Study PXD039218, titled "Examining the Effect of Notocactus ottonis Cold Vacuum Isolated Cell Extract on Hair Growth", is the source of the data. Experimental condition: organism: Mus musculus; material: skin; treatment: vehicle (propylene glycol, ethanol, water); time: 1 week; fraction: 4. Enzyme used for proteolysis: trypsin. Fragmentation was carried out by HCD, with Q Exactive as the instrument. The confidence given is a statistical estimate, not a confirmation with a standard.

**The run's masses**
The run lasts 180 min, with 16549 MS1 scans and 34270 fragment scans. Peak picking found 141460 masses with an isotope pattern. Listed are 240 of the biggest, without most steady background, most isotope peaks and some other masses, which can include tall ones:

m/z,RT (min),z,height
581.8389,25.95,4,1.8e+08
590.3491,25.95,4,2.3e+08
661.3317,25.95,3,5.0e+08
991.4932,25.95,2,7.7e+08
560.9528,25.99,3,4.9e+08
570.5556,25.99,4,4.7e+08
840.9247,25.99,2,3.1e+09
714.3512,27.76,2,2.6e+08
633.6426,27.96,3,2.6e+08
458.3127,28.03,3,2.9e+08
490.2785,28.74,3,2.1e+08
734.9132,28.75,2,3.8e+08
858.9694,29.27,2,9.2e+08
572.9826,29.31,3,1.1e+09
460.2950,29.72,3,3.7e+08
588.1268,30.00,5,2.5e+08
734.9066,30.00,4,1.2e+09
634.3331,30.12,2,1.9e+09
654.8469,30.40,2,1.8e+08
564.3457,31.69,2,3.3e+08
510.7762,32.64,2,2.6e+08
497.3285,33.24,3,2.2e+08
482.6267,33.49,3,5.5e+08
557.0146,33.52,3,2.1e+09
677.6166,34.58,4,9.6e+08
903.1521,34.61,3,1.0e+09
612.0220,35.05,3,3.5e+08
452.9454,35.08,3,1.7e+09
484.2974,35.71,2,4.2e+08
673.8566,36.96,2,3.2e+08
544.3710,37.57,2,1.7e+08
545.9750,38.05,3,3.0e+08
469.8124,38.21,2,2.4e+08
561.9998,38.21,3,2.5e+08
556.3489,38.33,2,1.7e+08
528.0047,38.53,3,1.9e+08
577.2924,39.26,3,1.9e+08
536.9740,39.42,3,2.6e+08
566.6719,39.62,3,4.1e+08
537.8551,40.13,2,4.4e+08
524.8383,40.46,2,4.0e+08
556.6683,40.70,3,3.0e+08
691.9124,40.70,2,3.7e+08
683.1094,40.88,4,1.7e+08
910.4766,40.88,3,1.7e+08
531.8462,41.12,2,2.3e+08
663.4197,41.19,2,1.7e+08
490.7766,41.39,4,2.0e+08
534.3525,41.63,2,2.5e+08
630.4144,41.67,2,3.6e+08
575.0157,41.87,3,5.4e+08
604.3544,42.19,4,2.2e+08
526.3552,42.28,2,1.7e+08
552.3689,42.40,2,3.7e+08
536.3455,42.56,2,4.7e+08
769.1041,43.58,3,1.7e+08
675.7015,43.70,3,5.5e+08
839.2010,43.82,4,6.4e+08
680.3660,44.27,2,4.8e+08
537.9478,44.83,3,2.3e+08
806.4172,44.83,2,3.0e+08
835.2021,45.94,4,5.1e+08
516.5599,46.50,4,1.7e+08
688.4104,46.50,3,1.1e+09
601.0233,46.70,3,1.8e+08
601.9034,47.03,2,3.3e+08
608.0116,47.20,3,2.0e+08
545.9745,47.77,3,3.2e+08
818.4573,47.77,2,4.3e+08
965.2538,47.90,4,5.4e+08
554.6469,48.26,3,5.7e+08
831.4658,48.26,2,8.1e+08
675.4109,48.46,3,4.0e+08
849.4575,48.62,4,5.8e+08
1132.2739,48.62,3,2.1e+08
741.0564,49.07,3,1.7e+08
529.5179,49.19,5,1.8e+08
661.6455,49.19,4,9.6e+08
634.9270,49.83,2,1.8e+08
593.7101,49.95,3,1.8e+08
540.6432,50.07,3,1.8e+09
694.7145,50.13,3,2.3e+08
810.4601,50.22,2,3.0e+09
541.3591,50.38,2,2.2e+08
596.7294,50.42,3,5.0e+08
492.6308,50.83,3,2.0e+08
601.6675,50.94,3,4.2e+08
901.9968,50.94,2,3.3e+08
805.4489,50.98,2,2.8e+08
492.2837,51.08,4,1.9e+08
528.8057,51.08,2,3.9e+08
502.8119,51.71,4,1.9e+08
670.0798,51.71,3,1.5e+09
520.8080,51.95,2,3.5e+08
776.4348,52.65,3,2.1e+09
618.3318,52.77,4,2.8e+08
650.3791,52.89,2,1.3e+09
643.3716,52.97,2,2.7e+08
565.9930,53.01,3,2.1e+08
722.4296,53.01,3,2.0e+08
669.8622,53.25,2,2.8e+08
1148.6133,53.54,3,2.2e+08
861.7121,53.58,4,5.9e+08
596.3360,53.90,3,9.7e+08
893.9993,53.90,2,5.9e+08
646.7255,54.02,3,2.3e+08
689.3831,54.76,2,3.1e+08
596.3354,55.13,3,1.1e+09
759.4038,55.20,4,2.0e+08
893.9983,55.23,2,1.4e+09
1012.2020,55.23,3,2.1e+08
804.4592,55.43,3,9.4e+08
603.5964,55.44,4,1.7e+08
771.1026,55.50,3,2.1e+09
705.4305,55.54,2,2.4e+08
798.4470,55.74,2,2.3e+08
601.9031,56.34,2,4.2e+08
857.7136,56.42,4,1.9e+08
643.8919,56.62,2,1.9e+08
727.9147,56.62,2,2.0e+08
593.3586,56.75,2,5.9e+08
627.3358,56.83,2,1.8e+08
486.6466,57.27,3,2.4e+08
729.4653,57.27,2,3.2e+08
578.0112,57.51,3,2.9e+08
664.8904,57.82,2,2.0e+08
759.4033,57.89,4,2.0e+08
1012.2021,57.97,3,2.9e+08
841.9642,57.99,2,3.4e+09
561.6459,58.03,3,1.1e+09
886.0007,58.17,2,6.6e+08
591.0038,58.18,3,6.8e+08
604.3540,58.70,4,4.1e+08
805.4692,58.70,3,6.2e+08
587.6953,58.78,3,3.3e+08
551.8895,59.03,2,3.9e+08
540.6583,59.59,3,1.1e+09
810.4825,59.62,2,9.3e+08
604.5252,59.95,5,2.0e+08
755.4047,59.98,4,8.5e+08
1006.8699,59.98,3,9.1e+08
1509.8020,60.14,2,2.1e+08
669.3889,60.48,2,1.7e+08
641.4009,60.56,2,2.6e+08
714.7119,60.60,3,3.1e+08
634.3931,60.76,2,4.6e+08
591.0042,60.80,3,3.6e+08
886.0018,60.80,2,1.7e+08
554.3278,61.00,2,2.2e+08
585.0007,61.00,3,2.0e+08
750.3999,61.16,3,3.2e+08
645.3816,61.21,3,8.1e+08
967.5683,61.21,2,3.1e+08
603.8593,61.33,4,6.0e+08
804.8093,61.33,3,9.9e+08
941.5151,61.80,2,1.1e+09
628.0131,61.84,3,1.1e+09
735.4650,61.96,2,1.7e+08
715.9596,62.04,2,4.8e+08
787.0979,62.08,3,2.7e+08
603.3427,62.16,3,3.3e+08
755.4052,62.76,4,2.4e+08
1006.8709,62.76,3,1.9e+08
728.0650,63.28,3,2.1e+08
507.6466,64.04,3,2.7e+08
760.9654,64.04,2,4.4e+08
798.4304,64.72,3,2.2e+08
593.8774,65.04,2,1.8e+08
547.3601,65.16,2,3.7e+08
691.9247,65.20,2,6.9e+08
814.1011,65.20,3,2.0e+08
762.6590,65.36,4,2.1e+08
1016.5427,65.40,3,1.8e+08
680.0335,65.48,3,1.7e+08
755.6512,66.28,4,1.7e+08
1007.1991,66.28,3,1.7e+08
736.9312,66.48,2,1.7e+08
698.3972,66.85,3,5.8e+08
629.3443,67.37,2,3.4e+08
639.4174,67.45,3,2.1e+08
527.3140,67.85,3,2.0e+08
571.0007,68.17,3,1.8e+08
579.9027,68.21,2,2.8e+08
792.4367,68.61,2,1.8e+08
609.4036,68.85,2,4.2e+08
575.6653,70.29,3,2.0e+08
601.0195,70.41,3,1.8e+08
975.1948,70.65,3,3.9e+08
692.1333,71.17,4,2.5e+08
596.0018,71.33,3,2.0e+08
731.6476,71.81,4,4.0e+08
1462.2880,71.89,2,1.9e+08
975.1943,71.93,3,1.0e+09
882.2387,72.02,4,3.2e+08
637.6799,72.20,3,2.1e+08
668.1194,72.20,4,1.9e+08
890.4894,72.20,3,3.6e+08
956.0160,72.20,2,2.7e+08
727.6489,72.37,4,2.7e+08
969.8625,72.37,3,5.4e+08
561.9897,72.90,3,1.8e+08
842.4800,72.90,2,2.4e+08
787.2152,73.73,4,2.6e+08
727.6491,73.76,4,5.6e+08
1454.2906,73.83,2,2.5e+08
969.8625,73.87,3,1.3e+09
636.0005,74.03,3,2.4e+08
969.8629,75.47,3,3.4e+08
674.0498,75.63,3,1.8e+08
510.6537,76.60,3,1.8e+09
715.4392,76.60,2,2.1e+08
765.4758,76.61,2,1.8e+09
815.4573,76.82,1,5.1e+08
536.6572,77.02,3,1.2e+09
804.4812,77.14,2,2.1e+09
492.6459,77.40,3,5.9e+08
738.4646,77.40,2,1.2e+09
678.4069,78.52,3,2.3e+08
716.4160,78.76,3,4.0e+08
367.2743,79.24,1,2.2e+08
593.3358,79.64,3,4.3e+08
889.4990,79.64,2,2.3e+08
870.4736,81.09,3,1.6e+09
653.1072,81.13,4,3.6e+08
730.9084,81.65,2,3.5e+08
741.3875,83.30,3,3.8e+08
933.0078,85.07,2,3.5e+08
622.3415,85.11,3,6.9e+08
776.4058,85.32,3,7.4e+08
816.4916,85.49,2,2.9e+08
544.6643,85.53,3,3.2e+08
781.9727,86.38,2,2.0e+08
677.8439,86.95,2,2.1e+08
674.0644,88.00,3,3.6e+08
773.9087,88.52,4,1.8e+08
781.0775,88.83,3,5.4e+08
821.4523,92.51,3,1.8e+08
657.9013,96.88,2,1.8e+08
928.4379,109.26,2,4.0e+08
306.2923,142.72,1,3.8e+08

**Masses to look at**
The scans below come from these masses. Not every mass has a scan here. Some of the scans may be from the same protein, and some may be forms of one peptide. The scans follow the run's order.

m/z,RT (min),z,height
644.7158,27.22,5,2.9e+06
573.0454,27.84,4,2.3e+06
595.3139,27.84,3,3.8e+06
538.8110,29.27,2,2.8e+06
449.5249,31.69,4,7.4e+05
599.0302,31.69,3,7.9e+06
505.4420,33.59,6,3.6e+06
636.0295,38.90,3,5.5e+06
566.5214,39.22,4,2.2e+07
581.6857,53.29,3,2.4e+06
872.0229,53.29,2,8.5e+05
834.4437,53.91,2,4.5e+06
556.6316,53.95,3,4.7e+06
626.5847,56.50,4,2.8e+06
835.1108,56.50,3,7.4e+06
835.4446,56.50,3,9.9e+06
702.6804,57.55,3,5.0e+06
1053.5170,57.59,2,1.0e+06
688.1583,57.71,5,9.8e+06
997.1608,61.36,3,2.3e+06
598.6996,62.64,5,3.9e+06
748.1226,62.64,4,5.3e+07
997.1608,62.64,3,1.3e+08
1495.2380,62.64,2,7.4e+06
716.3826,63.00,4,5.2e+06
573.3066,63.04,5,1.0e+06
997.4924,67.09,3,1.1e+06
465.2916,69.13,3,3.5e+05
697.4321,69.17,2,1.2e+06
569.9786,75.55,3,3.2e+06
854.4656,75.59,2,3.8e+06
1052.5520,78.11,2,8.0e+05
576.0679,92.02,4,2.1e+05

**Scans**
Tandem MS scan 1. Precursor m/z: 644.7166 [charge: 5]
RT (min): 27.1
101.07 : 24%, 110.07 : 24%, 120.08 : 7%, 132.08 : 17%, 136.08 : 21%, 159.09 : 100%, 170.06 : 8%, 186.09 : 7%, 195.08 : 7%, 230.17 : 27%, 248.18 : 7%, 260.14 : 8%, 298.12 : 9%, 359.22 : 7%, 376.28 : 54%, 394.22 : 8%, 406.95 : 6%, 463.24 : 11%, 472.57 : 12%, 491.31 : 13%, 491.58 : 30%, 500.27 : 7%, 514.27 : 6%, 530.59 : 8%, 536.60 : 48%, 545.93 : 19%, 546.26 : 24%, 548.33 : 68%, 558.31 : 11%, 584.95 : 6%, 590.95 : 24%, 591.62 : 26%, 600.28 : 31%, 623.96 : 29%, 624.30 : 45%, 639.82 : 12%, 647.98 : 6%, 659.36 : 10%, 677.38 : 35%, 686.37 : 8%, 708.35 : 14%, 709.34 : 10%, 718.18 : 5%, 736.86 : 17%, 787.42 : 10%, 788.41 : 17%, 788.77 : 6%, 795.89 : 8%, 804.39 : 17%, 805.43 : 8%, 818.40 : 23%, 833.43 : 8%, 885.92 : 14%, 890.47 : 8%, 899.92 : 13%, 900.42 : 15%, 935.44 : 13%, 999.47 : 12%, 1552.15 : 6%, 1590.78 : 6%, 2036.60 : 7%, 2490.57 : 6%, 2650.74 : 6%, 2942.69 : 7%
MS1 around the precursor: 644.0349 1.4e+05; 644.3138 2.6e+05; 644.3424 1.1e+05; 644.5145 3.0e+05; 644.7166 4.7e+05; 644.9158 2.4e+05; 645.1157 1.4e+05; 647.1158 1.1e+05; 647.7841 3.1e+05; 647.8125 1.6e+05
Candidate: [TMT6plex]-EAQQFGHGHGHGYYAAGQTWQEGDK[TMT6plex] at M+2, 99%
Source protein: Suprabasin (Sbsn, Q8CIT9, Mus musculus)
Peak assignments:
mz,ion
376.28,y_1
491.31,y_2
548.33,y_3
677.38,y_4
805.43,y_5
359.22,b_1
558.31,b_3
686.37,b_4
890.47,b_6
514.27,b_7++
639.82,b_10++
708.35,b_11++
472.57,b_11+++
736.86,b_12++
491.58,b_12+++
818.40,b_13++
545.93,b_13+++
899.92,b_14++
600.28,b_14+++
935.44,b_15++
623.96,b_15+++
999.47,b_17++
709.34,b_18+++
659.36,y_4-H2O
787.42,y_5-H2O
788.41,y_5-NH3
394.22,y_5-H2O++
186.09,GQ internal
101.07,imm. Q
110.07,imm. H
120.08,imm. F
136.08,imm. Y
159.09,imm. W
230.17,cleaved tag
546.26,b_13+++ M+1
624.30,b_15+++ M+1
900.42,b_14++ M+1

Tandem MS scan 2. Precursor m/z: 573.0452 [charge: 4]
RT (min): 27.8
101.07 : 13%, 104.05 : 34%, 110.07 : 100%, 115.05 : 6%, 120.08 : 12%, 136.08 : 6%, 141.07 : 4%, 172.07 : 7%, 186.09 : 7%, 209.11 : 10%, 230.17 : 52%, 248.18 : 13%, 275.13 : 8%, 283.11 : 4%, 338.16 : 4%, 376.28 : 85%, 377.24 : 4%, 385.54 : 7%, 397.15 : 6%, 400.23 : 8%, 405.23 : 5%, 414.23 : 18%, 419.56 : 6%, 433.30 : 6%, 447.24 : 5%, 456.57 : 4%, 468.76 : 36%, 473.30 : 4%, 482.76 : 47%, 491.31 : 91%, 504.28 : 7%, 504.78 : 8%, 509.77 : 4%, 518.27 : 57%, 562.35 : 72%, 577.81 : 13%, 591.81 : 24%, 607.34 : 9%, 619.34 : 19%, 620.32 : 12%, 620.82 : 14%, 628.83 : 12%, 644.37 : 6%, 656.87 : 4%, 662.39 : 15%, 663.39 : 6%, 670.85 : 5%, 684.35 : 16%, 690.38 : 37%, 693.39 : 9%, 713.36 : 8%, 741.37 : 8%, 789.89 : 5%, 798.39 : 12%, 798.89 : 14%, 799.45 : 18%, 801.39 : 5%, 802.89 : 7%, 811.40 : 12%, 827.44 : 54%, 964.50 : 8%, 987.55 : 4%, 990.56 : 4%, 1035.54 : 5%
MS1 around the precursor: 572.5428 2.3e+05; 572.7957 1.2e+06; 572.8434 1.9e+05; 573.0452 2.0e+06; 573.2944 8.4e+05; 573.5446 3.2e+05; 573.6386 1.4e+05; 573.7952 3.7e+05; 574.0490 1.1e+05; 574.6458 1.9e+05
Candidate: [TMT6plex]-FGQGAHHAFGQGGNMADK[TMT6plex] at M+1, 90%; alternatively [TMT6plex]-FGQGAHHAFGQGGN[Deamidated]MADK[TMT6plex], 5%
Source protein: Suprabasin (Sbsn, Q8CIT9, Mus musculus)
Peak assignments (first sequence):
mz,ion
376.28,y_1
491.31,y_2
562.35,y_3
693.39,y_4
377.24,b_1
619.34,b_4
690.38,b_5
827.44,b_6
414.23,b_6++
964.50,b_7
482.76,b_7++
1035.54,b_8
518.27,b_8++
591.81,b_9++
620.32,b_10++
684.35,b_11++
456.57,b_11+++
741.37,b_13++
798.39,b_14++
473.30,y_2-H2O
789.89,b_14-NH3++
662.39,a_5
799.45,a_6
115.05,GG internal
172.07,GN internal
186.09,GQ internal
209.11,AH internal
275.13,HH internal
101.07,imm. Q
104.05,imm. M
110.07,imm. H
120.08,imm. F
230.17,cleaved tag
620.82,b_10++ M+1
798.89,b_14++ M+1

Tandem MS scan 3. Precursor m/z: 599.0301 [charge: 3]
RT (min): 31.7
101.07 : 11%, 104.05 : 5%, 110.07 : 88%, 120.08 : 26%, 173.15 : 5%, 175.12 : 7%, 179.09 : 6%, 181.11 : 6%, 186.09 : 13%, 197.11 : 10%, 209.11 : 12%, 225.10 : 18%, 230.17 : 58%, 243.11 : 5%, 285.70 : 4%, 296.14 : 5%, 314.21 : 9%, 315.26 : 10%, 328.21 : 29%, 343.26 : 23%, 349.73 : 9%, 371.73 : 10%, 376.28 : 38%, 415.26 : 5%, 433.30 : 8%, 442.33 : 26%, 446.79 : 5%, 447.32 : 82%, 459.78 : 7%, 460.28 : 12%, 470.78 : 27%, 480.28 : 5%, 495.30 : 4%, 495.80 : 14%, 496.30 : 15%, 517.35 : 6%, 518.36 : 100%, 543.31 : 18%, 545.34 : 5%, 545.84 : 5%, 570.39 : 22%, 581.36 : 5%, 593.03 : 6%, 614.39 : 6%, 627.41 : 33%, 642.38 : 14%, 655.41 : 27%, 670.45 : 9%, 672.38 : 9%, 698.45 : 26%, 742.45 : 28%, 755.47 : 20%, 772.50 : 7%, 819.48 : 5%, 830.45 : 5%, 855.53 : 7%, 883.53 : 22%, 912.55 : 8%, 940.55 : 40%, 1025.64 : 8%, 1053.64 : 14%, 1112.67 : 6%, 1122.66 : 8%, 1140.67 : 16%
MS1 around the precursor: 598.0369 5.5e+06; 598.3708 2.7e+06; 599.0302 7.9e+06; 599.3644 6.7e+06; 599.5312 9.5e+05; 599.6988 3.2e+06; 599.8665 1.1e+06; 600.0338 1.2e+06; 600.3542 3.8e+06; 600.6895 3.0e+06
Candidate: [TMT6plex]-LVQGAGQGLSHAAK[TMT6plex], 99%
Source protein: Suprabasin (Sbsn, Q8CIT9, Mus musculus)
Peak assignments:
mz,ion
376.28,y_1
447.32,y_2
518.36,y_3
655.41,y_4
328.21,y_4++
742.45,y_5
371.73,y_5++
855.53,y_6
912.55,y_7
343.26,b_1
442.33,b_2
570.39,b_3
627.41,b_4
698.45,b_5
755.47,b_6
883.53,b_7
940.55,b_8
1053.64,b_9
1140.67,b_10
1122.66,b_10-H2O
315.26,a_1
670.45,a_5
1025.64,a_9
1112.67,a_10
593.03,precursor-H2O+++
181.11,HA-CO internal
186.09,QG internal
197.11,SH-CO internal
209.11,HA internal
225.10,SH internal
243.11,GQG internal
296.14,SHA internal
101.07,imm. Q
110.07,imm. H
230.17,cleaved tag

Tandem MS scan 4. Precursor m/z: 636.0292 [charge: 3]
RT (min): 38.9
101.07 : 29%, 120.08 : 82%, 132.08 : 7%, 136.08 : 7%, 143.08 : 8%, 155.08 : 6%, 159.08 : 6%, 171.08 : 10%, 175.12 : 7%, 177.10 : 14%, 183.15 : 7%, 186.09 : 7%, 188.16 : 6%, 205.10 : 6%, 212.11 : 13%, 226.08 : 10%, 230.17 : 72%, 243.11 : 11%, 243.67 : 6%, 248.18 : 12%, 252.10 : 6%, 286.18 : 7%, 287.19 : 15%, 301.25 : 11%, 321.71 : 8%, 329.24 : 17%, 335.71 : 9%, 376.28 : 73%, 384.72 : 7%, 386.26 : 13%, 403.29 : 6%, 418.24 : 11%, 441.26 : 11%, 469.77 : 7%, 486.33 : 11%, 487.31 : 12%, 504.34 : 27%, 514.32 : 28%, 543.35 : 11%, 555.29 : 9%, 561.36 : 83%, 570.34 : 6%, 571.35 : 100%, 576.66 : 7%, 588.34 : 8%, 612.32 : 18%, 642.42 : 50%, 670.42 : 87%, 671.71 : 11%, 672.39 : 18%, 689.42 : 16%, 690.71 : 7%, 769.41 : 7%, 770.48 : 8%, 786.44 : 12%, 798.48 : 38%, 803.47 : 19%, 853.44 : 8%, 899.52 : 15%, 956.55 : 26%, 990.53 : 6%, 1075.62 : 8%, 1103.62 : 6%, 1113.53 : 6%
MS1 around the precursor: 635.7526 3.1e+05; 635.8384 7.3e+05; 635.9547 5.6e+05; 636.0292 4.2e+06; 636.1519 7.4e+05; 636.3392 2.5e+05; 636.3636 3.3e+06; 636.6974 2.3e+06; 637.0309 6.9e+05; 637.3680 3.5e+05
Candidate: [TMT6plex]-VGQGVQTGFNQGQK[TMT6plex], 99%
Source protein: Suprabasin (Sbsn, Q8CIT9, Mus musculus)
Peak assignments:
mz,ion
376.28,y_1
504.34,y_2
561.36,y_3
689.42,y_4
803.47,y_5
329.24,b_1
386.26,b_2
514.32,b_3
571.35,b_4
670.42,b_5
798.48,b_6
899.52,b_7
956.55,b_8
1103.62,b_9
487.31,y_2-NH3
543.35,y_3-H2O
672.39,y_4-NH3
786.44,y_5-NH3
990.53,y_7-NH3
301.25,a_1
486.33,a_3
642.42,a_5
770.48,a_6
1075.62,a_9
159.08,TG internal
177.10,GF-CO internal
186.09,GQ internal
205.10,GF internal
243.11,NQ internal
101.07,imm. Q
120.08,imm. F
230.17,cleaved tag

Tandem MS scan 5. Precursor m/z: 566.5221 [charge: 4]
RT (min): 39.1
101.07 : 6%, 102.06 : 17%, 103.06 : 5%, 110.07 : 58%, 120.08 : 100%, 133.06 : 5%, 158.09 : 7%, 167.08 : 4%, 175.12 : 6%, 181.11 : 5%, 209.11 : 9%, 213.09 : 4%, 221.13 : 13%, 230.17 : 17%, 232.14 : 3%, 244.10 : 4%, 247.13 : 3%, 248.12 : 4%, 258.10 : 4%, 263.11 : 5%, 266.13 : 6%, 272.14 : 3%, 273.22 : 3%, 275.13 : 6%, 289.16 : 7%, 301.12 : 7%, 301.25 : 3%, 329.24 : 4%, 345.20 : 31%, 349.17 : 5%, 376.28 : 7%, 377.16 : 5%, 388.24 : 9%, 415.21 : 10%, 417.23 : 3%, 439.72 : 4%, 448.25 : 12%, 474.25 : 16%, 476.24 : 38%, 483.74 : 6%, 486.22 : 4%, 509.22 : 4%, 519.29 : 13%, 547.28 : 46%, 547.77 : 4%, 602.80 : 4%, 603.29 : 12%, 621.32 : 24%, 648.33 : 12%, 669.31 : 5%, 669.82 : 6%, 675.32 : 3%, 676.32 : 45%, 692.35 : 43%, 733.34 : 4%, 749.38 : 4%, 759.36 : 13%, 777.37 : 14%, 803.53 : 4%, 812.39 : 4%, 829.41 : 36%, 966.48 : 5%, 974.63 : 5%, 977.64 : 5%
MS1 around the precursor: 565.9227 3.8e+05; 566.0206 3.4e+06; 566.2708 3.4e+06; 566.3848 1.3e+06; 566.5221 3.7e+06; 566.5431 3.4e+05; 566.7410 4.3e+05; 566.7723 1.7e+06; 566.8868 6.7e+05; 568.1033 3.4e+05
Candidate: [TMT6plex]-DMAETFDQGAHHAFGQGGR at M+2, 99%
Source protein: Suprabasin (Sbsn, Q8CIT9, Mus musculus)
Peak assignments:
mz,ion
175.12,y_1
232.14,y_2
289.16,y_3
417.23,y_4
474.25,y_5
621.32,y_6
692.35,y_7
829.41,y_8
415.21,y_8++
966.48,y_9
483.74,y_9++
547.77,y_11++
669.31,y_13++
345.20,b_1
476.24,b_2
547.28,b_3
676.32,b_4
777.37,b_5
158.09,y_1-NH3
272.14,y_3-NH3
675.32,y_7-NH3
812.39,y_8-NH3
603.29,y_12-NH3++
759.36,b_5-H2O
448.25,a_2
519.29,a_3
648.33,a_4
749.38,a_5
181.11,AH-CO internal
209.11,AH internal
244.10,DQ internal
247.13,HH-CO internal
263.11,FD internal
266.13,GAH internal
275.13,HH internal
301.12,DQG internal
101.07,imm. Q
102.06,imm. E
110.07,imm. H
120.08,imm. F
230.17,cleaved tag
669.82,y_13++ M+1

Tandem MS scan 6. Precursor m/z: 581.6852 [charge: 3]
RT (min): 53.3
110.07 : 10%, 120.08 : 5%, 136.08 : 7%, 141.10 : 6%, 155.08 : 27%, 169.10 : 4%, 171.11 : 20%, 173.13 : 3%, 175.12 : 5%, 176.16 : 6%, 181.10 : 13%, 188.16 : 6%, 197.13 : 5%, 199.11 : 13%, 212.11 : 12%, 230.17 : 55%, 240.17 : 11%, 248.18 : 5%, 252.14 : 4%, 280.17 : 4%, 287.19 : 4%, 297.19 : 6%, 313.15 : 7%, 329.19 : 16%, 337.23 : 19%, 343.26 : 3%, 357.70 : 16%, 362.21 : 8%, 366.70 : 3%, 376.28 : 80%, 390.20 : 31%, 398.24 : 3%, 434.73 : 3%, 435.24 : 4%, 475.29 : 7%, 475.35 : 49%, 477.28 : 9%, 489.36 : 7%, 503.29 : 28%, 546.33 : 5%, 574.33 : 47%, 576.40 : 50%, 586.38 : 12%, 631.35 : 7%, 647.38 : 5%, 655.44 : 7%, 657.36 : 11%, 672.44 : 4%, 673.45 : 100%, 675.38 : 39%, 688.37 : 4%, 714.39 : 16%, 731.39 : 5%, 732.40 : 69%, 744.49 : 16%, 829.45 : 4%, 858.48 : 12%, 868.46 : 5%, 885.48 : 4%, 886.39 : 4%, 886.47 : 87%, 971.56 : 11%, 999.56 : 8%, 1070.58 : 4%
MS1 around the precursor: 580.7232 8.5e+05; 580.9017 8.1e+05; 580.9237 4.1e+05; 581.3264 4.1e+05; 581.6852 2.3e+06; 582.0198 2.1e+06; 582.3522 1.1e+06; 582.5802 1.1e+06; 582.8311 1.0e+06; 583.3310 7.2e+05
Candidate: [TMT6plex]-C[Carbamidomethyl]LATGPGIAPTVK[TMT6plex], 99%
Source protein: Filamin-B (Flnb, Q80X90, Mus musculus)
Peak assignments:
mz,ion
376.28,y_1
475.35,y_2
576.40,y_3
673.45,y_4
337.23,y_4++
744.49,y_5
390.20,b_1
503.29,b_2
574.33,b_3
675.38,b_4
732.40,b_5
829.45,b_6
886.47,b_7
999.56,b_8
655.44,y_4-H2O
657.36,b_4-H2O
714.39,b_5-H2O
868.46,b_7-H2O
362.21,a_1
475.29,a_2
546.33,a_3
647.38,a_4
858.48,a_7
971.56,a_8
141.10,AP-CO internal
155.08,GP internal
169.10,AP internal
171.11,GI internal
181.10,PT-H2O internal
199.11,PT internal
212.11,GPG internal
313.15,TGPG internal
230.17,cleaved tag

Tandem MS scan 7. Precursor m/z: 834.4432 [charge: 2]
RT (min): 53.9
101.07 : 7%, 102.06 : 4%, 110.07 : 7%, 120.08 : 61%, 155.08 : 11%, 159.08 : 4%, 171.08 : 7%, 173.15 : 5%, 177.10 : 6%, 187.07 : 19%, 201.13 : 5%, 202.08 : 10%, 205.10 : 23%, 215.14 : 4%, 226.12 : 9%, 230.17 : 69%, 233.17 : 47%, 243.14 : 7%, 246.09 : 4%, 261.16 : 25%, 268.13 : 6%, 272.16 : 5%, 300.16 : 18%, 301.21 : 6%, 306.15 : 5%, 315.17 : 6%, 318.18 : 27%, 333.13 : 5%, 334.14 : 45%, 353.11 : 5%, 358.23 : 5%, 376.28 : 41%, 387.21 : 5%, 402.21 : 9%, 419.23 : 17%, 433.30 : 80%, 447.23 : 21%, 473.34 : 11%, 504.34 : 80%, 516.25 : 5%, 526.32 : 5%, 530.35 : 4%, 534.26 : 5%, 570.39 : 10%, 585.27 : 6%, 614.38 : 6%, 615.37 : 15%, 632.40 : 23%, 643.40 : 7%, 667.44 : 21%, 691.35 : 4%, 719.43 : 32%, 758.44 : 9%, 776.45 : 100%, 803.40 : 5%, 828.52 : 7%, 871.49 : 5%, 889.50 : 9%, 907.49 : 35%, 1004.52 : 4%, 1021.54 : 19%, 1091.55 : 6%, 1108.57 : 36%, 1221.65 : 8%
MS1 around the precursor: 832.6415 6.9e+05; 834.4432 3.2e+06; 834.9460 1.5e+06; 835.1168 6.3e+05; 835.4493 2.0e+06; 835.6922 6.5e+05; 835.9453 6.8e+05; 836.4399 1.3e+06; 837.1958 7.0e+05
Candidate: IFGELSNMGSQAGK[TMT6plex], 99%
Source protein: Suprabasin (Sbsn, Q8CIT9, Mus musculus)
Peak assignments:
mz,ion
376.28,y_1
433.30,y_2
504.34,y_3
632.40,y_4
719.43,y_5
776.45,y_6
907.49,y_7
1021.54,y_8
1108.57,y_9
1221.65,y_10
261.16,b_2
318.18,b_3
447.23,b_4
615.37,y_4-NH3
758.44,y_6-H2O
1004.52,y_8-NH3
1091.55,y_9-NH3
233.17,a_2
419.23,a_4
159.08,GE-CO internal
177.10,FG-CO internal
187.07,GE internal
201.13,LS internal
202.08,SN internal
205.10,FG internal
215.14,EL-CO internal
243.14,EL internal
246.09,NM internal
300.16,GEL internal
315.17,LSN internal
333.13,SNM internal
334.14,FGE internal
101.07,imm. Q
102.06,imm. E
120.08,imm. F
230.17,cleaved tag

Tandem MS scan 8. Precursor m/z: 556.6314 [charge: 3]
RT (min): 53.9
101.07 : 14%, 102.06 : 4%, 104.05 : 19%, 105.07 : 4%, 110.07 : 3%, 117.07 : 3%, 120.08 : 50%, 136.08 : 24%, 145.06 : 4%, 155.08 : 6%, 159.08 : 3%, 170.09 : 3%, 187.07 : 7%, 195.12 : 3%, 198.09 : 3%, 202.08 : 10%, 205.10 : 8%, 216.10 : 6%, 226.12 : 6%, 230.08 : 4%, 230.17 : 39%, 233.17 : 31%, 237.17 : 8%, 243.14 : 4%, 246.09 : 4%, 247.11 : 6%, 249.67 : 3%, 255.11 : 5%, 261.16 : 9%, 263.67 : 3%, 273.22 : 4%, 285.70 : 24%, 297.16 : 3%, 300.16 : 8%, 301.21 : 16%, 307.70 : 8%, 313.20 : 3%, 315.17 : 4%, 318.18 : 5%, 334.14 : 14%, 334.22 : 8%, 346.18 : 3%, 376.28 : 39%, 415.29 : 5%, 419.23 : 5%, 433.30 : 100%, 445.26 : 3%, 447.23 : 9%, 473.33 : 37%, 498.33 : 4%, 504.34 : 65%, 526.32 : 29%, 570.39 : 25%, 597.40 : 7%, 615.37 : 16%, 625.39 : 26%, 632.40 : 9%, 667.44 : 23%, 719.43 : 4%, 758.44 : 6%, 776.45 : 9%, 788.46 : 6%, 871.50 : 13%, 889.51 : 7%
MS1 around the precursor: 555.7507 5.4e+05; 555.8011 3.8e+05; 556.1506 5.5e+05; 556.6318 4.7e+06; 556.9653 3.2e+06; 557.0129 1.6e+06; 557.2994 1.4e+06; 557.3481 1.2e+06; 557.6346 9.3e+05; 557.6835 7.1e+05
Same neutral mass as scan 7, at another charge and at about the same time. Recurring here: that scan's b_3, b_4, y_1, y_2, y_3, y_4, y_5 and y_6.
Candidate: IFGELSNMGSQAGK[TMT6plex], 99%
Source protein: Suprabasin (Sbsn, Q8CIT9, Mus musculus)
Peak assignments:
mz,ion
376.28,y_1
433.30,y_2
504.34,y_3
632.40,y_4
719.43,y_5
776.45,y_6
261.16,b_2
318.18,b_3
447.23,b_4
415.29,y_2-H2O
615.37,y_4-NH3
758.44,y_6-H2O
233.17,a_2
419.23,a_4
117.07,GS-CO internal
145.06,GS internal
159.08,GE-CO internal
187.07,GE internal
198.09,SQ-H2O internal
202.08,SN internal
205.10,FG internal
216.10,SQ internal
243.14,EL internal
246.09,NM internal
297.16,LSN-H2O internal
300.16,GEL internal
315.17,LSN internal
334.14,FGE internal
101.07,imm. Q
102.06,imm. E
104.05,imm. M
120.08,imm. F
230.17,cleaved tag

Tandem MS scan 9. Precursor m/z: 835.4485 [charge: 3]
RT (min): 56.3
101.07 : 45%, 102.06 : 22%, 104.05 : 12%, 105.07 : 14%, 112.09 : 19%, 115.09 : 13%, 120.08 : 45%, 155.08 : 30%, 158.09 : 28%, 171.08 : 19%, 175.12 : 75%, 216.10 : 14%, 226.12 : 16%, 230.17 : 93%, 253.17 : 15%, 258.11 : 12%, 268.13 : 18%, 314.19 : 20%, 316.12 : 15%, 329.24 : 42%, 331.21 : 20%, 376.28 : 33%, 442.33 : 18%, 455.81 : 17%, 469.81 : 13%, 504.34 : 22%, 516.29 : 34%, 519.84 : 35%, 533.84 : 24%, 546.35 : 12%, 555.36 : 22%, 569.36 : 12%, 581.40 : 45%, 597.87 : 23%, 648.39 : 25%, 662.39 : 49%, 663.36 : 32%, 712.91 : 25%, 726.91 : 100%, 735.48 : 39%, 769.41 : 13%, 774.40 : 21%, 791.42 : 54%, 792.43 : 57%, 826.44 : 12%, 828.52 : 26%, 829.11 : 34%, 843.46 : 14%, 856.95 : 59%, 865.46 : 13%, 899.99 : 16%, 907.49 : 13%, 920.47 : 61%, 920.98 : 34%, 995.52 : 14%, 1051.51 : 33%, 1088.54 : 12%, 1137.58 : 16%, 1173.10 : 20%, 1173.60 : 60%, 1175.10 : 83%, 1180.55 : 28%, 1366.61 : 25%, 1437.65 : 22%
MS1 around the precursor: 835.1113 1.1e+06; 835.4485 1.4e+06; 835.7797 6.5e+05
Candidate: [TMT6plex]-VIRPGVSQAGEEMEQFGQGVR at M+1, 99%
Source protein: a variant or close relative of Suprabasin (Sbsn, Q8CIT9, Mus musculus)
Peak assignments:
mz,ion
175.12,y_1
331.21,y_3
516.29,y_5
663.36,y_6
791.42,y_7
920.47,y_8
1051.51,y_9
1180.55,y_10
1366.61,y_12
1437.65,y_13
329.24,b_1
442.33,b_2
469.81,b_7++
533.84,b_8++
569.36,b_9++
597.87,b_10++
662.39,b_11++
726.91,b_12++
792.43,b_13++
856.95,b_14++
920.98,b_15++
158.09,y_1-NH3
314.19,y_3-NH3
774.40,y_7-NH3
581.40,b_3-NH3
735.48,b_5-NH3
829.11,precursor-H2O+++
155.08,PG internal
216.10,SQ internal
258.11,EQ internal
316.12,GEE internal
101.07,imm. Q
102.06,imm. E
104.05,imm. M
112.09,imm. R-NH3
120.08,imm. F
230.17,cleaved tag

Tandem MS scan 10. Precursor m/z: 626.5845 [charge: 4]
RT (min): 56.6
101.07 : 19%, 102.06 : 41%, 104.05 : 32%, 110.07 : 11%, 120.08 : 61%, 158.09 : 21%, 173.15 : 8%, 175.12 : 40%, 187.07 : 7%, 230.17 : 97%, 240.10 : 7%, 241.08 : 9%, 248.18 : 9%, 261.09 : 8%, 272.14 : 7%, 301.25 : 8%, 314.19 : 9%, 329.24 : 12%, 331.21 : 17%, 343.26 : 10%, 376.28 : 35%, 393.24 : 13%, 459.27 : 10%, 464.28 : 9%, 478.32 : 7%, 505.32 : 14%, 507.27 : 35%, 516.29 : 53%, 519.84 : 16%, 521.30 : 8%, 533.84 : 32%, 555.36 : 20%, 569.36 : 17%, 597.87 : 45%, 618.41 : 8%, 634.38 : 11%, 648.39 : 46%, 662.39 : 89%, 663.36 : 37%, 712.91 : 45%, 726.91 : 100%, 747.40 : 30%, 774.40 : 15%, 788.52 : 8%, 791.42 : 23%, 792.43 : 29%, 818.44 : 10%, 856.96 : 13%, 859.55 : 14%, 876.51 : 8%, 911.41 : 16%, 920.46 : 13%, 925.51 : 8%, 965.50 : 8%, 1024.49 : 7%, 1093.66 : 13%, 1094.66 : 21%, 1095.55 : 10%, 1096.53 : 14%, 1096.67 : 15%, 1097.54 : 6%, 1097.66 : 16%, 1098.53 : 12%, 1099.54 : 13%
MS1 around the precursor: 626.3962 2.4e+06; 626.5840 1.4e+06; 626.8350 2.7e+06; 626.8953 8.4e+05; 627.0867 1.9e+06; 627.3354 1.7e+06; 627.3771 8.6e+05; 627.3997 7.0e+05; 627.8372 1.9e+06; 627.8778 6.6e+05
Candidate: [TMT6plex]-VIRPGVSQAGEEMEQFGQGVR, 99%
Source protein: a variant or close relative of Suprabasin (Sbsn, Q8CIT9, Mus musculus)
Peak assignments:
mz,ion
175.12,y_1
331.21,y_3
459.27,y_4
516.29,y_5
791.42,y_7
920.46,y_8
329.24,b_1
533.84,b_8++
569.36,b_9++
597.87,b_10++
662.39,b_11++
726.91,b_12++
792.43,b_13++
856.96,b_14++
158.09,y_1-NH3
314.19,y_3-NH3
774.40,y_7-NH3
301.25,a_1
187.07,GE internal
261.09,EM internal
101.07,imm. Q
102.06,imm. E
104.05,imm. M
120.08,imm. F
230.17,cleaved tag

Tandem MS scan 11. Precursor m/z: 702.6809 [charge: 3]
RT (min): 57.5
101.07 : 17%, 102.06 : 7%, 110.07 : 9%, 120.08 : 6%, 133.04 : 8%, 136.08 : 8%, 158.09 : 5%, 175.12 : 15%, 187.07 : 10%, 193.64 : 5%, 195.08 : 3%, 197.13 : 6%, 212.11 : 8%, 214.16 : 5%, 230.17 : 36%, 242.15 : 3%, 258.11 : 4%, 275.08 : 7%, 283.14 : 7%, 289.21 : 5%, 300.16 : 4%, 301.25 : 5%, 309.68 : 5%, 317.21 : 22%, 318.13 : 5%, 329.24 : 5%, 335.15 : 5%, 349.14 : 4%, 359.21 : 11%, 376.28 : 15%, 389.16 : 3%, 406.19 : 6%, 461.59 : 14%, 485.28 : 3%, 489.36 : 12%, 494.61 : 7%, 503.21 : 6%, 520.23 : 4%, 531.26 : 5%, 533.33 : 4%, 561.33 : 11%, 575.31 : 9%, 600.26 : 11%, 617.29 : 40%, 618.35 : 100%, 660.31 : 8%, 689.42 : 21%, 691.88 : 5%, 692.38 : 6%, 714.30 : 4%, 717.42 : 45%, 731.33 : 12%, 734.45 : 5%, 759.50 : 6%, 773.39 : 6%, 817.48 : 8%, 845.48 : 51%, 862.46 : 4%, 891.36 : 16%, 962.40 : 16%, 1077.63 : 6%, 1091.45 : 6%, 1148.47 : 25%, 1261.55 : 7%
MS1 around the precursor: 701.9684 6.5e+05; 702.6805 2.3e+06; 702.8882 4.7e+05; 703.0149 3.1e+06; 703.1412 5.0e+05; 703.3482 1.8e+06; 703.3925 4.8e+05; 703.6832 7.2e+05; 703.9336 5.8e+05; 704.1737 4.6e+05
Candidate: [TMT6plex]-SPFGVQIGEAC[Carbamidomethyl]NPNAC[Carbamidomethyl]R, 99%
Source protein: Filamin-B (Flnb, Q80X90, Mus musculus)
Peak assignments:
mz,ion
175.12,y_1
335.15,y_2
406.19,y_3
520.23,y_4
617.29,y_5
731.33,y_6
891.36,y_7
962.40,y_8
1091.45,y_9
1148.47,y_10
1261.55,y_11
317.21,b_1
561.33,b_3
618.35,b_4
717.42,b_5
845.48,b_6
158.09,y_1-NH3
318.13,y_2-NH3
389.16,y_3-NH3
503.21,y_4-NH3
600.26,y_5-NH3
714.30,y_6-NH3
289.21,a_1
533.33,a_3
689.42,a_5
817.48,a_6
187.07,GE internal
212.11,NP internal
214.16,QI-CO internal
242.15,QI internal
258.11,GEA internal
275.08,C[Carbamidomethyl]N internal
283.14,PNA internal
300.16,IGE internal
101.07,imm. Q
102.06,imm. E
120.08,imm. F
133.04,imm. C(cam)
230.17,cleaved tag

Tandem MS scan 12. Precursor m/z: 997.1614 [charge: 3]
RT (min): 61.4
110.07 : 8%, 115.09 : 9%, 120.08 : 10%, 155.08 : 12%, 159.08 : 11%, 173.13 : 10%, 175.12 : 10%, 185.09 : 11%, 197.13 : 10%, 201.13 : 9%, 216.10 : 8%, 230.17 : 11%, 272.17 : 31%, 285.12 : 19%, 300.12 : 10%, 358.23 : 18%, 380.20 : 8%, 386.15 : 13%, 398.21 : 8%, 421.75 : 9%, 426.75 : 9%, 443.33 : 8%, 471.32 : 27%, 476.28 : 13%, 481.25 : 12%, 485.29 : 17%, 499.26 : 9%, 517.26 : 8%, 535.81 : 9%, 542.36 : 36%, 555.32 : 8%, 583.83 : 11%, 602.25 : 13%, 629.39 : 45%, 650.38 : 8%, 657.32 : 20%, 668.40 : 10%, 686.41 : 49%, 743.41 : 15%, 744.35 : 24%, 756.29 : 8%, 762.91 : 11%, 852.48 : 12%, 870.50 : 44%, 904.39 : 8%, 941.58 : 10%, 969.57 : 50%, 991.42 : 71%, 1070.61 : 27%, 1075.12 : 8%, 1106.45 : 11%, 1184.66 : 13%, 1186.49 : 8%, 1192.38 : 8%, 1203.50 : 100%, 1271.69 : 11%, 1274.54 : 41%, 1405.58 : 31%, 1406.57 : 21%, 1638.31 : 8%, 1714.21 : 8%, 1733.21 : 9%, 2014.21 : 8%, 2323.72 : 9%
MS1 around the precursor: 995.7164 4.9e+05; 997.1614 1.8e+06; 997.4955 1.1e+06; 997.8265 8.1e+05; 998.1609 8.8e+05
Candidate: [TMT6plex]-QIASGPSVTGGSITVMAPDSC[Carbamidomethyl]SPC[Carbamidomethyl]QPR, 99%
Source protein: Keratin, type II cuticular 87 (Krt87, Q6IMF0, Mus musculus) (or a close relative)
Peak assignments:
mz,ion
175.12,y_1
272.17,y_2
657.32,y_5
744.35,y_6
904.39,y_7
991.42,y_8
1106.45,y_9
1203.50,y_10
602.25,y_10++
1274.54,y_11
1405.58,y_12
358.23,b_1
471.32,b_2
542.36,b_3
629.39,b_4
686.41,b_5
870.50,b_7
969.57,b_8
1070.61,b_9
1184.66,b_11
1271.69,b_12
668.40,b_5-H2O
852.48,b_7-H2O
443.33,a_2
155.08,GP internal
159.08,AS internal
173.13,VT-CO internal
185.09,PS internal
201.13,VT internal
216.10,ASG internal
300.12,PDS internal
386.15,PC[Carbamidomethyl]Q internal
499.26,PSVTGG internal
230.17,cleaved tag

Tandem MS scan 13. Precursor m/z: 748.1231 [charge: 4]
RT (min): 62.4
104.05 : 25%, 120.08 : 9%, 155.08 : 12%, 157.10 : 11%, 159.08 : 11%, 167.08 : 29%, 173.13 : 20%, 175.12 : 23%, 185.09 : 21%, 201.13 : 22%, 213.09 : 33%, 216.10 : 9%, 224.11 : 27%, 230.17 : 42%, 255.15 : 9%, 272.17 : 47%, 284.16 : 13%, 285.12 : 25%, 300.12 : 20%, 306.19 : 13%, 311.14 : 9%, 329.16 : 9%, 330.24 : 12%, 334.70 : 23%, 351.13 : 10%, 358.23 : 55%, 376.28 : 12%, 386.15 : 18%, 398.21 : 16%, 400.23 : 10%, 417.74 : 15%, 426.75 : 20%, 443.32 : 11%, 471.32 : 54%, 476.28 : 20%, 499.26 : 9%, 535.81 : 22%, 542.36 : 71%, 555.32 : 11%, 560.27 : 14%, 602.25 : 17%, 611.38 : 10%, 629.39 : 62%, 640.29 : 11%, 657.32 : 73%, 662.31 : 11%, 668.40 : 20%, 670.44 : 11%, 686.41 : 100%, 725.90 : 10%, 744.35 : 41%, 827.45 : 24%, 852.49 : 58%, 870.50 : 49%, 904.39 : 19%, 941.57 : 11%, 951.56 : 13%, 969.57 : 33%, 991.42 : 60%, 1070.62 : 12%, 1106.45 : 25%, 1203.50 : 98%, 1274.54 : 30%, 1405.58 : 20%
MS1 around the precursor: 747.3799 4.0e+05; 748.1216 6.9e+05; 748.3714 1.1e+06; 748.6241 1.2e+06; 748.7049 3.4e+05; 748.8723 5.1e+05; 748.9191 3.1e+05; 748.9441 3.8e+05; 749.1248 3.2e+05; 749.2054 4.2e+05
The same neutral mass as scan 12, at another charge. Shared peaks include that scan's y_6, y_7, y_8, y_9, y_10, y_10++, y_11 and y_12.
Candidate: [TMT6plex]-QIASGPSVTGGSITVMAPDSC[Carbamidomethyl]SPC[Carbamidomethyl]QPR, 99%
Source protein: Keratin, type II cuticular 87 (Krt87, Q6IMF0, Mus musculus) (or a close relative)
Peak assignments:
mz,ion
175.12,y_1
272.17,y_2
400.23,y_3
560.27,y_4
657.32,y_5
329.16,y_5++
744.35,y_6
904.39,y_7
991.42,y_8
1106.45,y_9
1203.50,y_10
602.25,y_10++
1274.54,y_11
1405.58,y_12
358.23,b_1
471.32,b_2
542.36,b_3
629.39,b_4
686.41,b_5
870.50,b_7
969.57,b_8
1070.62,b_9
255.15,y_2-NH3
640.29,y_5-NH3
611.38,b_4-H2O
668.40,b_5-H2O
852.49,b_7-H2O
951.56,b_8-H2O
330.24,a_1
443.32,a_2
941.57,a_8
155.08,GP internal
157.10,PS-CO internal
159.08,AS internal
167.08,PS-H2O internal
173.13,VT-CO internal
185.09,PS internal
201.13,VT internal
213.09,PD internal
216.10,ASG internal
284.16,PSV internal
300.12,PDS internal
386.15,PC[Carbamidomethyl]Q internal
499.26,PSVTGG internal
104.05,imm. M
230.17,cleaved tag

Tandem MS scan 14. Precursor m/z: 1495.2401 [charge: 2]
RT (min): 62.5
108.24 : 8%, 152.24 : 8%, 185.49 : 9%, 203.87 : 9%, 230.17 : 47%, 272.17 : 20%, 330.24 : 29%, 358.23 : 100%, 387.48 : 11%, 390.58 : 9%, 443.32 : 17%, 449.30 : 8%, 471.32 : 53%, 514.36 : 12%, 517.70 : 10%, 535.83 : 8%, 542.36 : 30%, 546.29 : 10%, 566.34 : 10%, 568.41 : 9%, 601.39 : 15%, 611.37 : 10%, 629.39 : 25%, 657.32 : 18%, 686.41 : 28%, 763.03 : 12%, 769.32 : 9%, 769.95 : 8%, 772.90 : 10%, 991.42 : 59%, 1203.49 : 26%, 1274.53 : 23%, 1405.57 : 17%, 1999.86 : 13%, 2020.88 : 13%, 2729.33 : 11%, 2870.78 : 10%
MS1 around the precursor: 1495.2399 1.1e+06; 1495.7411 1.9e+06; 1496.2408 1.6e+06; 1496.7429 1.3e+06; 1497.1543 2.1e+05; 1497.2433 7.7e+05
Same neutral mass as scan 13, in a different charge state and at about the same time. Shared peaks include that scan's b_4, b_5, y_2, y_5, y_8, y_10, y_11 and y_12.
Candidate: [TMT6plex]-QIASGPSVTGGSITVMAPDSC[Carbamidomethyl]SPC[Carbamidomethyl]QPR, 90%
Source protein: Keratin, type II cuticular 87 (Krt87, Q6IMF0, Mus musculus) (or a close relative)
Peak assignments:
mz,ion
272.17,y_2
657.32,y_5
991.42,y_8
1203.49,y_10
1274.53,y_11
1405.57,y_12
358.23,b_1
471.32,b_2
542.36,b_3
629.39,b_4
686.41,b_5
611.37,b_4-H2O
330.24,a_1
443.32,a_2
514.36,a_3
601.39,a_4
230.17,cleaved tag

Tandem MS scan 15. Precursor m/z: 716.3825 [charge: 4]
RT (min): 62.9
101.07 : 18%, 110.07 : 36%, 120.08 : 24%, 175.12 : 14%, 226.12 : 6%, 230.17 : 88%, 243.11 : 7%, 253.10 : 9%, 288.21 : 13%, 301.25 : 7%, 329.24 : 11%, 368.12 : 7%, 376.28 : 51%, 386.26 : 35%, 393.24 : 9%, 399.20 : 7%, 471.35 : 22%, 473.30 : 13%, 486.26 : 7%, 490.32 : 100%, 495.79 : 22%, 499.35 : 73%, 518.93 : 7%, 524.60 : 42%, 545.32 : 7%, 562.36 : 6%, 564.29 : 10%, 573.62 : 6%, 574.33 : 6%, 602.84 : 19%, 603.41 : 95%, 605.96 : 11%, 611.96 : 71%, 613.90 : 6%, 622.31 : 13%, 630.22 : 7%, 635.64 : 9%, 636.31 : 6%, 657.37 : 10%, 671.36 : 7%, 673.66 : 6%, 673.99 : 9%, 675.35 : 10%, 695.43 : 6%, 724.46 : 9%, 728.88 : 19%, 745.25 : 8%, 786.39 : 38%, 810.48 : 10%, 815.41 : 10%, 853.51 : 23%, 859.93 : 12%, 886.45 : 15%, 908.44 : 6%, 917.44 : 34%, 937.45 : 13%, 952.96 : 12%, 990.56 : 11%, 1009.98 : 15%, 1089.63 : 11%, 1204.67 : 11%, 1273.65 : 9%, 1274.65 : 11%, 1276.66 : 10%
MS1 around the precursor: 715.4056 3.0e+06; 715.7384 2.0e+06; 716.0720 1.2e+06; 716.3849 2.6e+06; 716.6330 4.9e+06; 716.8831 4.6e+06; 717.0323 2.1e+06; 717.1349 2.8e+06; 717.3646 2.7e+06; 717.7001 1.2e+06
Candidate: [TMT6plex]-VGIPQEHVDHDDFDANQLLNK[TMT6plex], 99%
Source protein: Disabled homolog 2 (Dab2, P98078, Mus musculus)
Peak assignments:
mz,ion
376.28,y_1
490.32,y_2
603.41,y_3
329.24,b_1
386.26,b_2
499.35,b_3
724.46,b_5
853.51,b_6
990.56,b_7
495.79,b_7++
1089.63,b_8
545.32,b_8++
1204.67,b_9
602.84,b_9++
671.36,b_10++
728.88,b_11++
486.26,b_11+++
786.39,b_12++
524.60,b_12+++
859.93,b_13++
573.62,b_13+++
917.44,b_14++
611.96,b_14+++
952.96,b_15++
635.64,b_15+++
1009.98,b_16++
673.66,b_16+++
473.30,y_2-NH3
908.44,b_14-H2O++
301.25,a_1
471.35,a_3
226.12,PQ internal
243.11,NQ internal
253.10,DH internal
368.12,DHD internal
101.07,imm. Q
110.07,imm. H
120.08,imm. F
230.17,cleaved tag
673.99,b_16+++ M+1

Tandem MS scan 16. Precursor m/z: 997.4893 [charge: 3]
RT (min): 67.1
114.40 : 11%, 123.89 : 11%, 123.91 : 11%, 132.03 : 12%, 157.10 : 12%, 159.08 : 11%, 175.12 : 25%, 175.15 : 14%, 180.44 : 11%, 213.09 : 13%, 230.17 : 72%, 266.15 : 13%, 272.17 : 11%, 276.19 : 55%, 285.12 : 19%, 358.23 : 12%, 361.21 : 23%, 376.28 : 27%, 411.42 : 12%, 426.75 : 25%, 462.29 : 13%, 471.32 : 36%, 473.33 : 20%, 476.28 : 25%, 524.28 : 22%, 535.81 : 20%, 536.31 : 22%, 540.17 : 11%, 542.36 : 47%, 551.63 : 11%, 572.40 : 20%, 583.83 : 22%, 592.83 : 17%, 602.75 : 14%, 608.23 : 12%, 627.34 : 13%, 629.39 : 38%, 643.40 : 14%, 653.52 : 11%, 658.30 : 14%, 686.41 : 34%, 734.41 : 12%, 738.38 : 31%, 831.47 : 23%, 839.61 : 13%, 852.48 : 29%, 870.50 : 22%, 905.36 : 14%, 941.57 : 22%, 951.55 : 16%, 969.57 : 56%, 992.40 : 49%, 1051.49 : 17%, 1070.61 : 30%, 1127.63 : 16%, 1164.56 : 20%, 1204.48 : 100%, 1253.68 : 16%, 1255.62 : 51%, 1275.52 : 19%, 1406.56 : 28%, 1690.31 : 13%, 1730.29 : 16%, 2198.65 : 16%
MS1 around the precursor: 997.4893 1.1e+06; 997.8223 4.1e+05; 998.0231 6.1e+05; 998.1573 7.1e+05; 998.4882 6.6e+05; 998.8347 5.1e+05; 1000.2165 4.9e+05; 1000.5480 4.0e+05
Against scan 14, the neutral mass is about 0.98 Da heavier. The peaks in common include that scan's b_1, b_2, b_3, b_4, b_5 and y_2. Shifted by that mass: that scan's y_5 to 658.30, y_8 to 992.40, y_10 to 1204.48, y_11 to 1275.52, y_12 to 1406.56.
Candidate: [TMT6plex]-QIASGPSVTGGSITVMAPDSC[Carbamidomethyl]SPC[Carbamidomethyl]Q[Deamidated]PR, 95%
Source protein: Keratin, type II cuticular 87 (Krt87, Q6IMF0, Mus musculus) (or a close relative)
Peak assignments:
mz,ion
175.12,y_1
272.17,y_2
658.30,y_5
905.36,y_7
992.40,y_8
1204.48,y_10
602.75,y_10++
1275.52,y_11
1406.56,y_12
358.23,b_1
471.32,b_2
542.36,b_3
629.39,b_4
686.41,b_5
870.50,b_7
969.57,b_8
1070.61,b_9
1127.63,b_10
852.48,b_7-H2O
951.55,b_8-H2O
1253.68,b_12-H2O
941.57,a_8
159.08,AS internal
213.09,PD internal
230.17,cleaved tag

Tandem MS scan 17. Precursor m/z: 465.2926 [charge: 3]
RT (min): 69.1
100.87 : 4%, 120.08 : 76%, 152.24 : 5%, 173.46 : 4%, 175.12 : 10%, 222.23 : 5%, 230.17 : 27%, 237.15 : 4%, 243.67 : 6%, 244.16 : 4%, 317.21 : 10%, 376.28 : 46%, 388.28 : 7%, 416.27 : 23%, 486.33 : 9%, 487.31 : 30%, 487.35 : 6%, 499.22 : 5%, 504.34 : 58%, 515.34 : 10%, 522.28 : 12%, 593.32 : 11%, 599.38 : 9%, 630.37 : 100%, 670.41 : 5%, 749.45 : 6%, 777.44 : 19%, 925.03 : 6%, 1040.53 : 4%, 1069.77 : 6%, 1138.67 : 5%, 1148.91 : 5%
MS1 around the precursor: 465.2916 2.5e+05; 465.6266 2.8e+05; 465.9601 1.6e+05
Candidate: [TMT6plex]-SVVDFIQK[TMT6plex], 99%
Source protein: Carboxypeptidase A4 (Cpa4, Q6P8K8, Mus musculus)
Peak assignments:
mz,ion
376.28,y_1
504.34,y_2
317.21,b_1
416.27,b_2
515.34,b_3
630.37,b_4
777.44,b_5
486.33,y_2-H2O
487.31,y_2-NH3
244.16,y_2-NH3++
388.28,a_2
487.35,a_3
749.45,a_5
120.08,imm. F
230.17,cleaved tag

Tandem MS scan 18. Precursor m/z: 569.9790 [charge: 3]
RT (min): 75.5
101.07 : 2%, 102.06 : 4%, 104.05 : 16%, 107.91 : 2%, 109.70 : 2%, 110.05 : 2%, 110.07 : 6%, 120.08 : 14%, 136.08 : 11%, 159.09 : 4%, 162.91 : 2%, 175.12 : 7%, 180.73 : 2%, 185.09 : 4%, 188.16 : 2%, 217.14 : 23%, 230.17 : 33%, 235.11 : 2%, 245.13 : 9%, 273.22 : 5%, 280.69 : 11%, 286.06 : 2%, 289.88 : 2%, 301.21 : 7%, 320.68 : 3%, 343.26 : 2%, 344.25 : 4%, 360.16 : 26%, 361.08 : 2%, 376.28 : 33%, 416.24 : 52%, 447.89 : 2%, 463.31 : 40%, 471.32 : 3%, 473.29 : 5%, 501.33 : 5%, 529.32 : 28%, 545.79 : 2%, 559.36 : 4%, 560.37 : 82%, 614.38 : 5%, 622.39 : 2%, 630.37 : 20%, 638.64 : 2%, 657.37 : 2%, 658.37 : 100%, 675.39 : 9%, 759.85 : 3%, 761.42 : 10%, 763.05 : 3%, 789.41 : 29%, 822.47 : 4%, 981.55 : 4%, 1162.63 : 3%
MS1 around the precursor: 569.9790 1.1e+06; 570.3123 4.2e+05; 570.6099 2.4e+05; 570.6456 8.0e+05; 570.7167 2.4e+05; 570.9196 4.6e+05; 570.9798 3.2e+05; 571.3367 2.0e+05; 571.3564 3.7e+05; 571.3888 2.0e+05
Candidate: [TMT6plex]-ADIEMPFDPSK[TMT6plex], 99%
Source protein: Filamin-B (Flnb, Q80X90, Mus musculus)
Peak assignments:
mz,ion
376.28,y_1
463.31,y_2
560.37,y_3
280.69,y_3++
675.39,y_4
822.47,y_5
301.21,b_1
416.24,b_2
529.32,b_3
658.37,b_4
789.41,b_5
273.22,a_1
501.33,a_3
630.37,a_4
761.42,a_5
185.09,PS internal
217.14,PF-CO internal
245.13,PF internal
360.16,PFD internal
102.06,imm. E
104.05,imm. M
120.08,imm. F
230.17,cleaved tag

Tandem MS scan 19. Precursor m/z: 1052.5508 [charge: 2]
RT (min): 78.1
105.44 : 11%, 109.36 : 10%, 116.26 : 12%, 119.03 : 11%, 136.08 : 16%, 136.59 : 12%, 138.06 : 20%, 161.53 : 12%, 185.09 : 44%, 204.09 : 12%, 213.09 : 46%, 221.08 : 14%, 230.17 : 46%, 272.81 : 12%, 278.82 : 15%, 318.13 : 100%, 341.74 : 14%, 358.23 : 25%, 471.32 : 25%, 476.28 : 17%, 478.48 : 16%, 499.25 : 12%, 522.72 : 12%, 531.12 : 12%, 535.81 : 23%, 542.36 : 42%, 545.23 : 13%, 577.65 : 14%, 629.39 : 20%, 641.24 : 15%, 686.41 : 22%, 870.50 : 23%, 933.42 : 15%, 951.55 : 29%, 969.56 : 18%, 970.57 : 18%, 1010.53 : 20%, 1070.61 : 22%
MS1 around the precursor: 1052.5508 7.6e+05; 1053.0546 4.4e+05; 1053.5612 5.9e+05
Against scan 12, this peptide measures about 885.38 Da lighter. The peaks in common include that scan's b_1, b_2, b_3, b_4, b_5, b_7, b_8 and b_9. Shifted by that mass: that scan's y_9 to 221.08 (y_2 here).
Candidate: [TMT6plex]-QIASGPSVTGGSITVMAPDS, 99%
Source protein: Keratin, type II cuticular 87 (Krt87, Q6IMF0, Mus musculus) (or a close relative)
Peak assignments:
mz,ion
221.08,y_2
318.13,y_3
358.23,b_1
471.32,b_2
542.36,b_3
629.39,b_4
686.41,b_5
870.50,b_7
969.56,b_8
1070.61,b_9
951.55,b_8-H2O
185.09,PS internal
213.09,PD internal
499.25,PSVTGG internal
230.17,cleaved tag
970.57,b_8 M+1

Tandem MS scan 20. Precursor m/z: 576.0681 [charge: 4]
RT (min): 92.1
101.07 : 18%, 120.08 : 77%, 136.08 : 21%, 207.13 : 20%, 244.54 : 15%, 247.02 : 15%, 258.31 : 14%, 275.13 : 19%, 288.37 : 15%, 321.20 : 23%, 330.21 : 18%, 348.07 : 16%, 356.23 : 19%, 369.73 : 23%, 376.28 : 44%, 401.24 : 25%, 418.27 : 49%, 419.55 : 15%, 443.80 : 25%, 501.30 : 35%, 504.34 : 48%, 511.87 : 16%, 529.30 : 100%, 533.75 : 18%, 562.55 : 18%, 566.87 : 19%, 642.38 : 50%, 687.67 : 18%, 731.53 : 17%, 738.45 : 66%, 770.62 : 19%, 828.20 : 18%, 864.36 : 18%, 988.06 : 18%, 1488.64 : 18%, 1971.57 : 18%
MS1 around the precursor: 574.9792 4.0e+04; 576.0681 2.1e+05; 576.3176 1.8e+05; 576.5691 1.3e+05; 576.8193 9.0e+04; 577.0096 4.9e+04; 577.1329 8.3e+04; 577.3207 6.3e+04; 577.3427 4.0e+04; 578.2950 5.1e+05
Candidate: [TMT6plex]-GNQLQEFAAMLMPHQK[TMT6plex], 90%
Source protein: COP9 signalosome complex subunit 4 (Cops4, O88544, Mus musculus)
Peak assignments:
mz,ion
376.28,y_1
504.34,y_2
321.20,y_3++
738.45,y_4
369.73,y_4++
401.24,b_2
529.30,b_3
642.38,b_4
501.30,a_3
101.07,imm. Q
120.08,imm. F

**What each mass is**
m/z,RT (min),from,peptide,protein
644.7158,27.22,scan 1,[TMT6plex]-EAQQFGHGHGHGYYAAGQTWQEGDK[TMT6plex] at M+2,Sbsn
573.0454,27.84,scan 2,[TMT6plex]-FGQGAHHAFGQGGNMADK[TMT6plex] at M+1,Sbsn
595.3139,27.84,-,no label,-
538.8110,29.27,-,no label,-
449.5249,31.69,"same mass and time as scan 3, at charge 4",[TMT6plex]-LVQGAGQGLSHAAK[TMT6plex],Sbsn
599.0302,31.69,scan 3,[TMT6plex]-LVQGAGQGLSHAAK[TMT6plex],Sbsn
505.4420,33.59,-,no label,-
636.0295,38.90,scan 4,[TMT6plex]-VGQGVQTGFNQGQK[TMT6plex],Sbsn
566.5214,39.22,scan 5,[TMT6plex]-DMAETFDQGAHHAFGQGGR at M+2,Sbsn
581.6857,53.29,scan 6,[TMT6plex]-C[Carbamidomethyl]LATGPGIAPTVK[TMT6plex],Flnb
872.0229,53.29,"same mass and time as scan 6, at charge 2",[TMT6plex]-C[Carbamidomethyl]LATGPGIAPTVK[TMT6plex],Flnb
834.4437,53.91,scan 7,IFGELSNMGSQAGK[TMT6plex],Sbsn
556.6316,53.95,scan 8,IFGELSNMGSQAGK[TMT6plex],Sbsn
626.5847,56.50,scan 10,[TMT6plex]-VIRPGVSQAGEEMEQFGQGVR,a variant or close relative of Sbsn
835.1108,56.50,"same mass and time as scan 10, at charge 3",[TMT6plex]-VIRPGVSQAGEEMEQFGQGVR,a variant or close relative of Sbsn
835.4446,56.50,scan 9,[TMT6plex]-VIRPGVSQAGEEMEQFGQGVR at M+1,a variant or close relative of Sbsn
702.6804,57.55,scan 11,[TMT6plex]-SPFGVQIGEAC[Carbamidomethyl]NPNAC[Carbamidomethyl]R,Flnb
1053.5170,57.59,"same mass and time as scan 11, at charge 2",[TMT6plex]-SPFGVQIGEAC[Carbamidomethyl]NPNAC[Carbamidomethyl]R,Flnb
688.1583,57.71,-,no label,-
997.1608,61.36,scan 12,[TMT6plex]-QIASGPSVTGGSITVMAPDSC[Carbamidomethyl]SPC[Carbamidomethyl]QPR,Krt87 (or a close relative)
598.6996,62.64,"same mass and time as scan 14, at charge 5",[TMT6plex]-QIASGPSVTGGSITVMAPDSC[Carbamidomethyl]SPC[Carbamidomethyl]QPR,Krt87 (or a close relative)
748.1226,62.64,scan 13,[TMT6plex]-QIASGPSVTGGSITVMAPDSC[Carbamidomethyl]SPC[Carbamidomethyl]QPR,Krt87 (or a close relative)
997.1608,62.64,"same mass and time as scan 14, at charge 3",[TMT6plex]-QIASGPSVTGGSITVMAPDSC[Carbamidomethyl]SPC[Carbamidomethyl]QPR,Krt87 (or a close relative)
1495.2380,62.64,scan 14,[TMT6plex]-QIASGPSVTGGSITVMAPDSC[Carbamidomethyl]SPC[Carbamidomethyl]QPR,Krt87 (or a close relative)
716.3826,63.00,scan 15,[TMT6plex]-VGIPQEHVDHDDFDANQLLNK[TMT6plex],Dab2
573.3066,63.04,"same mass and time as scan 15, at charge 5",[TMT6plex]-VGIPQEHVDHDDFDANQLLNK[TMT6plex],Dab2
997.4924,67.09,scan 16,[TMT6plex]-QIASGPSVTGGSITVMAPDSC[Carbamidomethyl]SPC[Carbamidomethyl]Q[Deamidated]PR,Krt87 (or a close relative)
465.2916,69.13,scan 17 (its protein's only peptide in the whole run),[TMT6plex]-SVVDFIQK[TMT6plex],Cpa4 (rests on one peptide)
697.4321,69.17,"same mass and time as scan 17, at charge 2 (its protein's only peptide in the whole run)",[TMT6plex]-SVVDFIQK[TMT6plex],Cpa4 (rests on one peptide)
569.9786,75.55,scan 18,[TMT6plex]-ADIEMPFDPSK[TMT6plex],Flnb
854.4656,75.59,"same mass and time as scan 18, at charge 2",[TMT6plex]-ADIEMPFDPSK[TMT6plex],Flnb
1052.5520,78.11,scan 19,[TMT6plex]-QIASGPSVTGGSITVMAPDS,Krt87 (or a close relative)
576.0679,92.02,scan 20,[TMT6plex]-GNQLQEFAAMLMPHQK[TMT6plex],Cops4

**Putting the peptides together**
- Scans 1, 2, 3, 4, 5, 7, 8, 9 and 10: 7 peptides of Suprabasin (Sbsn, Q8CIT9, Mus musculus) or of its close relatives.
- Scans 6, 11 and 18: 3 peptides of Filamin-B (Flnb, Q80X90, Mus musculus). These scans cover residues 440-456, 1125-1135 and 1617-1629 of its 2602 residues.
- Scans 12, 13, 14, 16 and 19: 2 peptides of Keratin, type II cuticular 87 (Krt87, Q6IMF0, Mus musculus). These scans cover residues 454-480 of its 495 residues.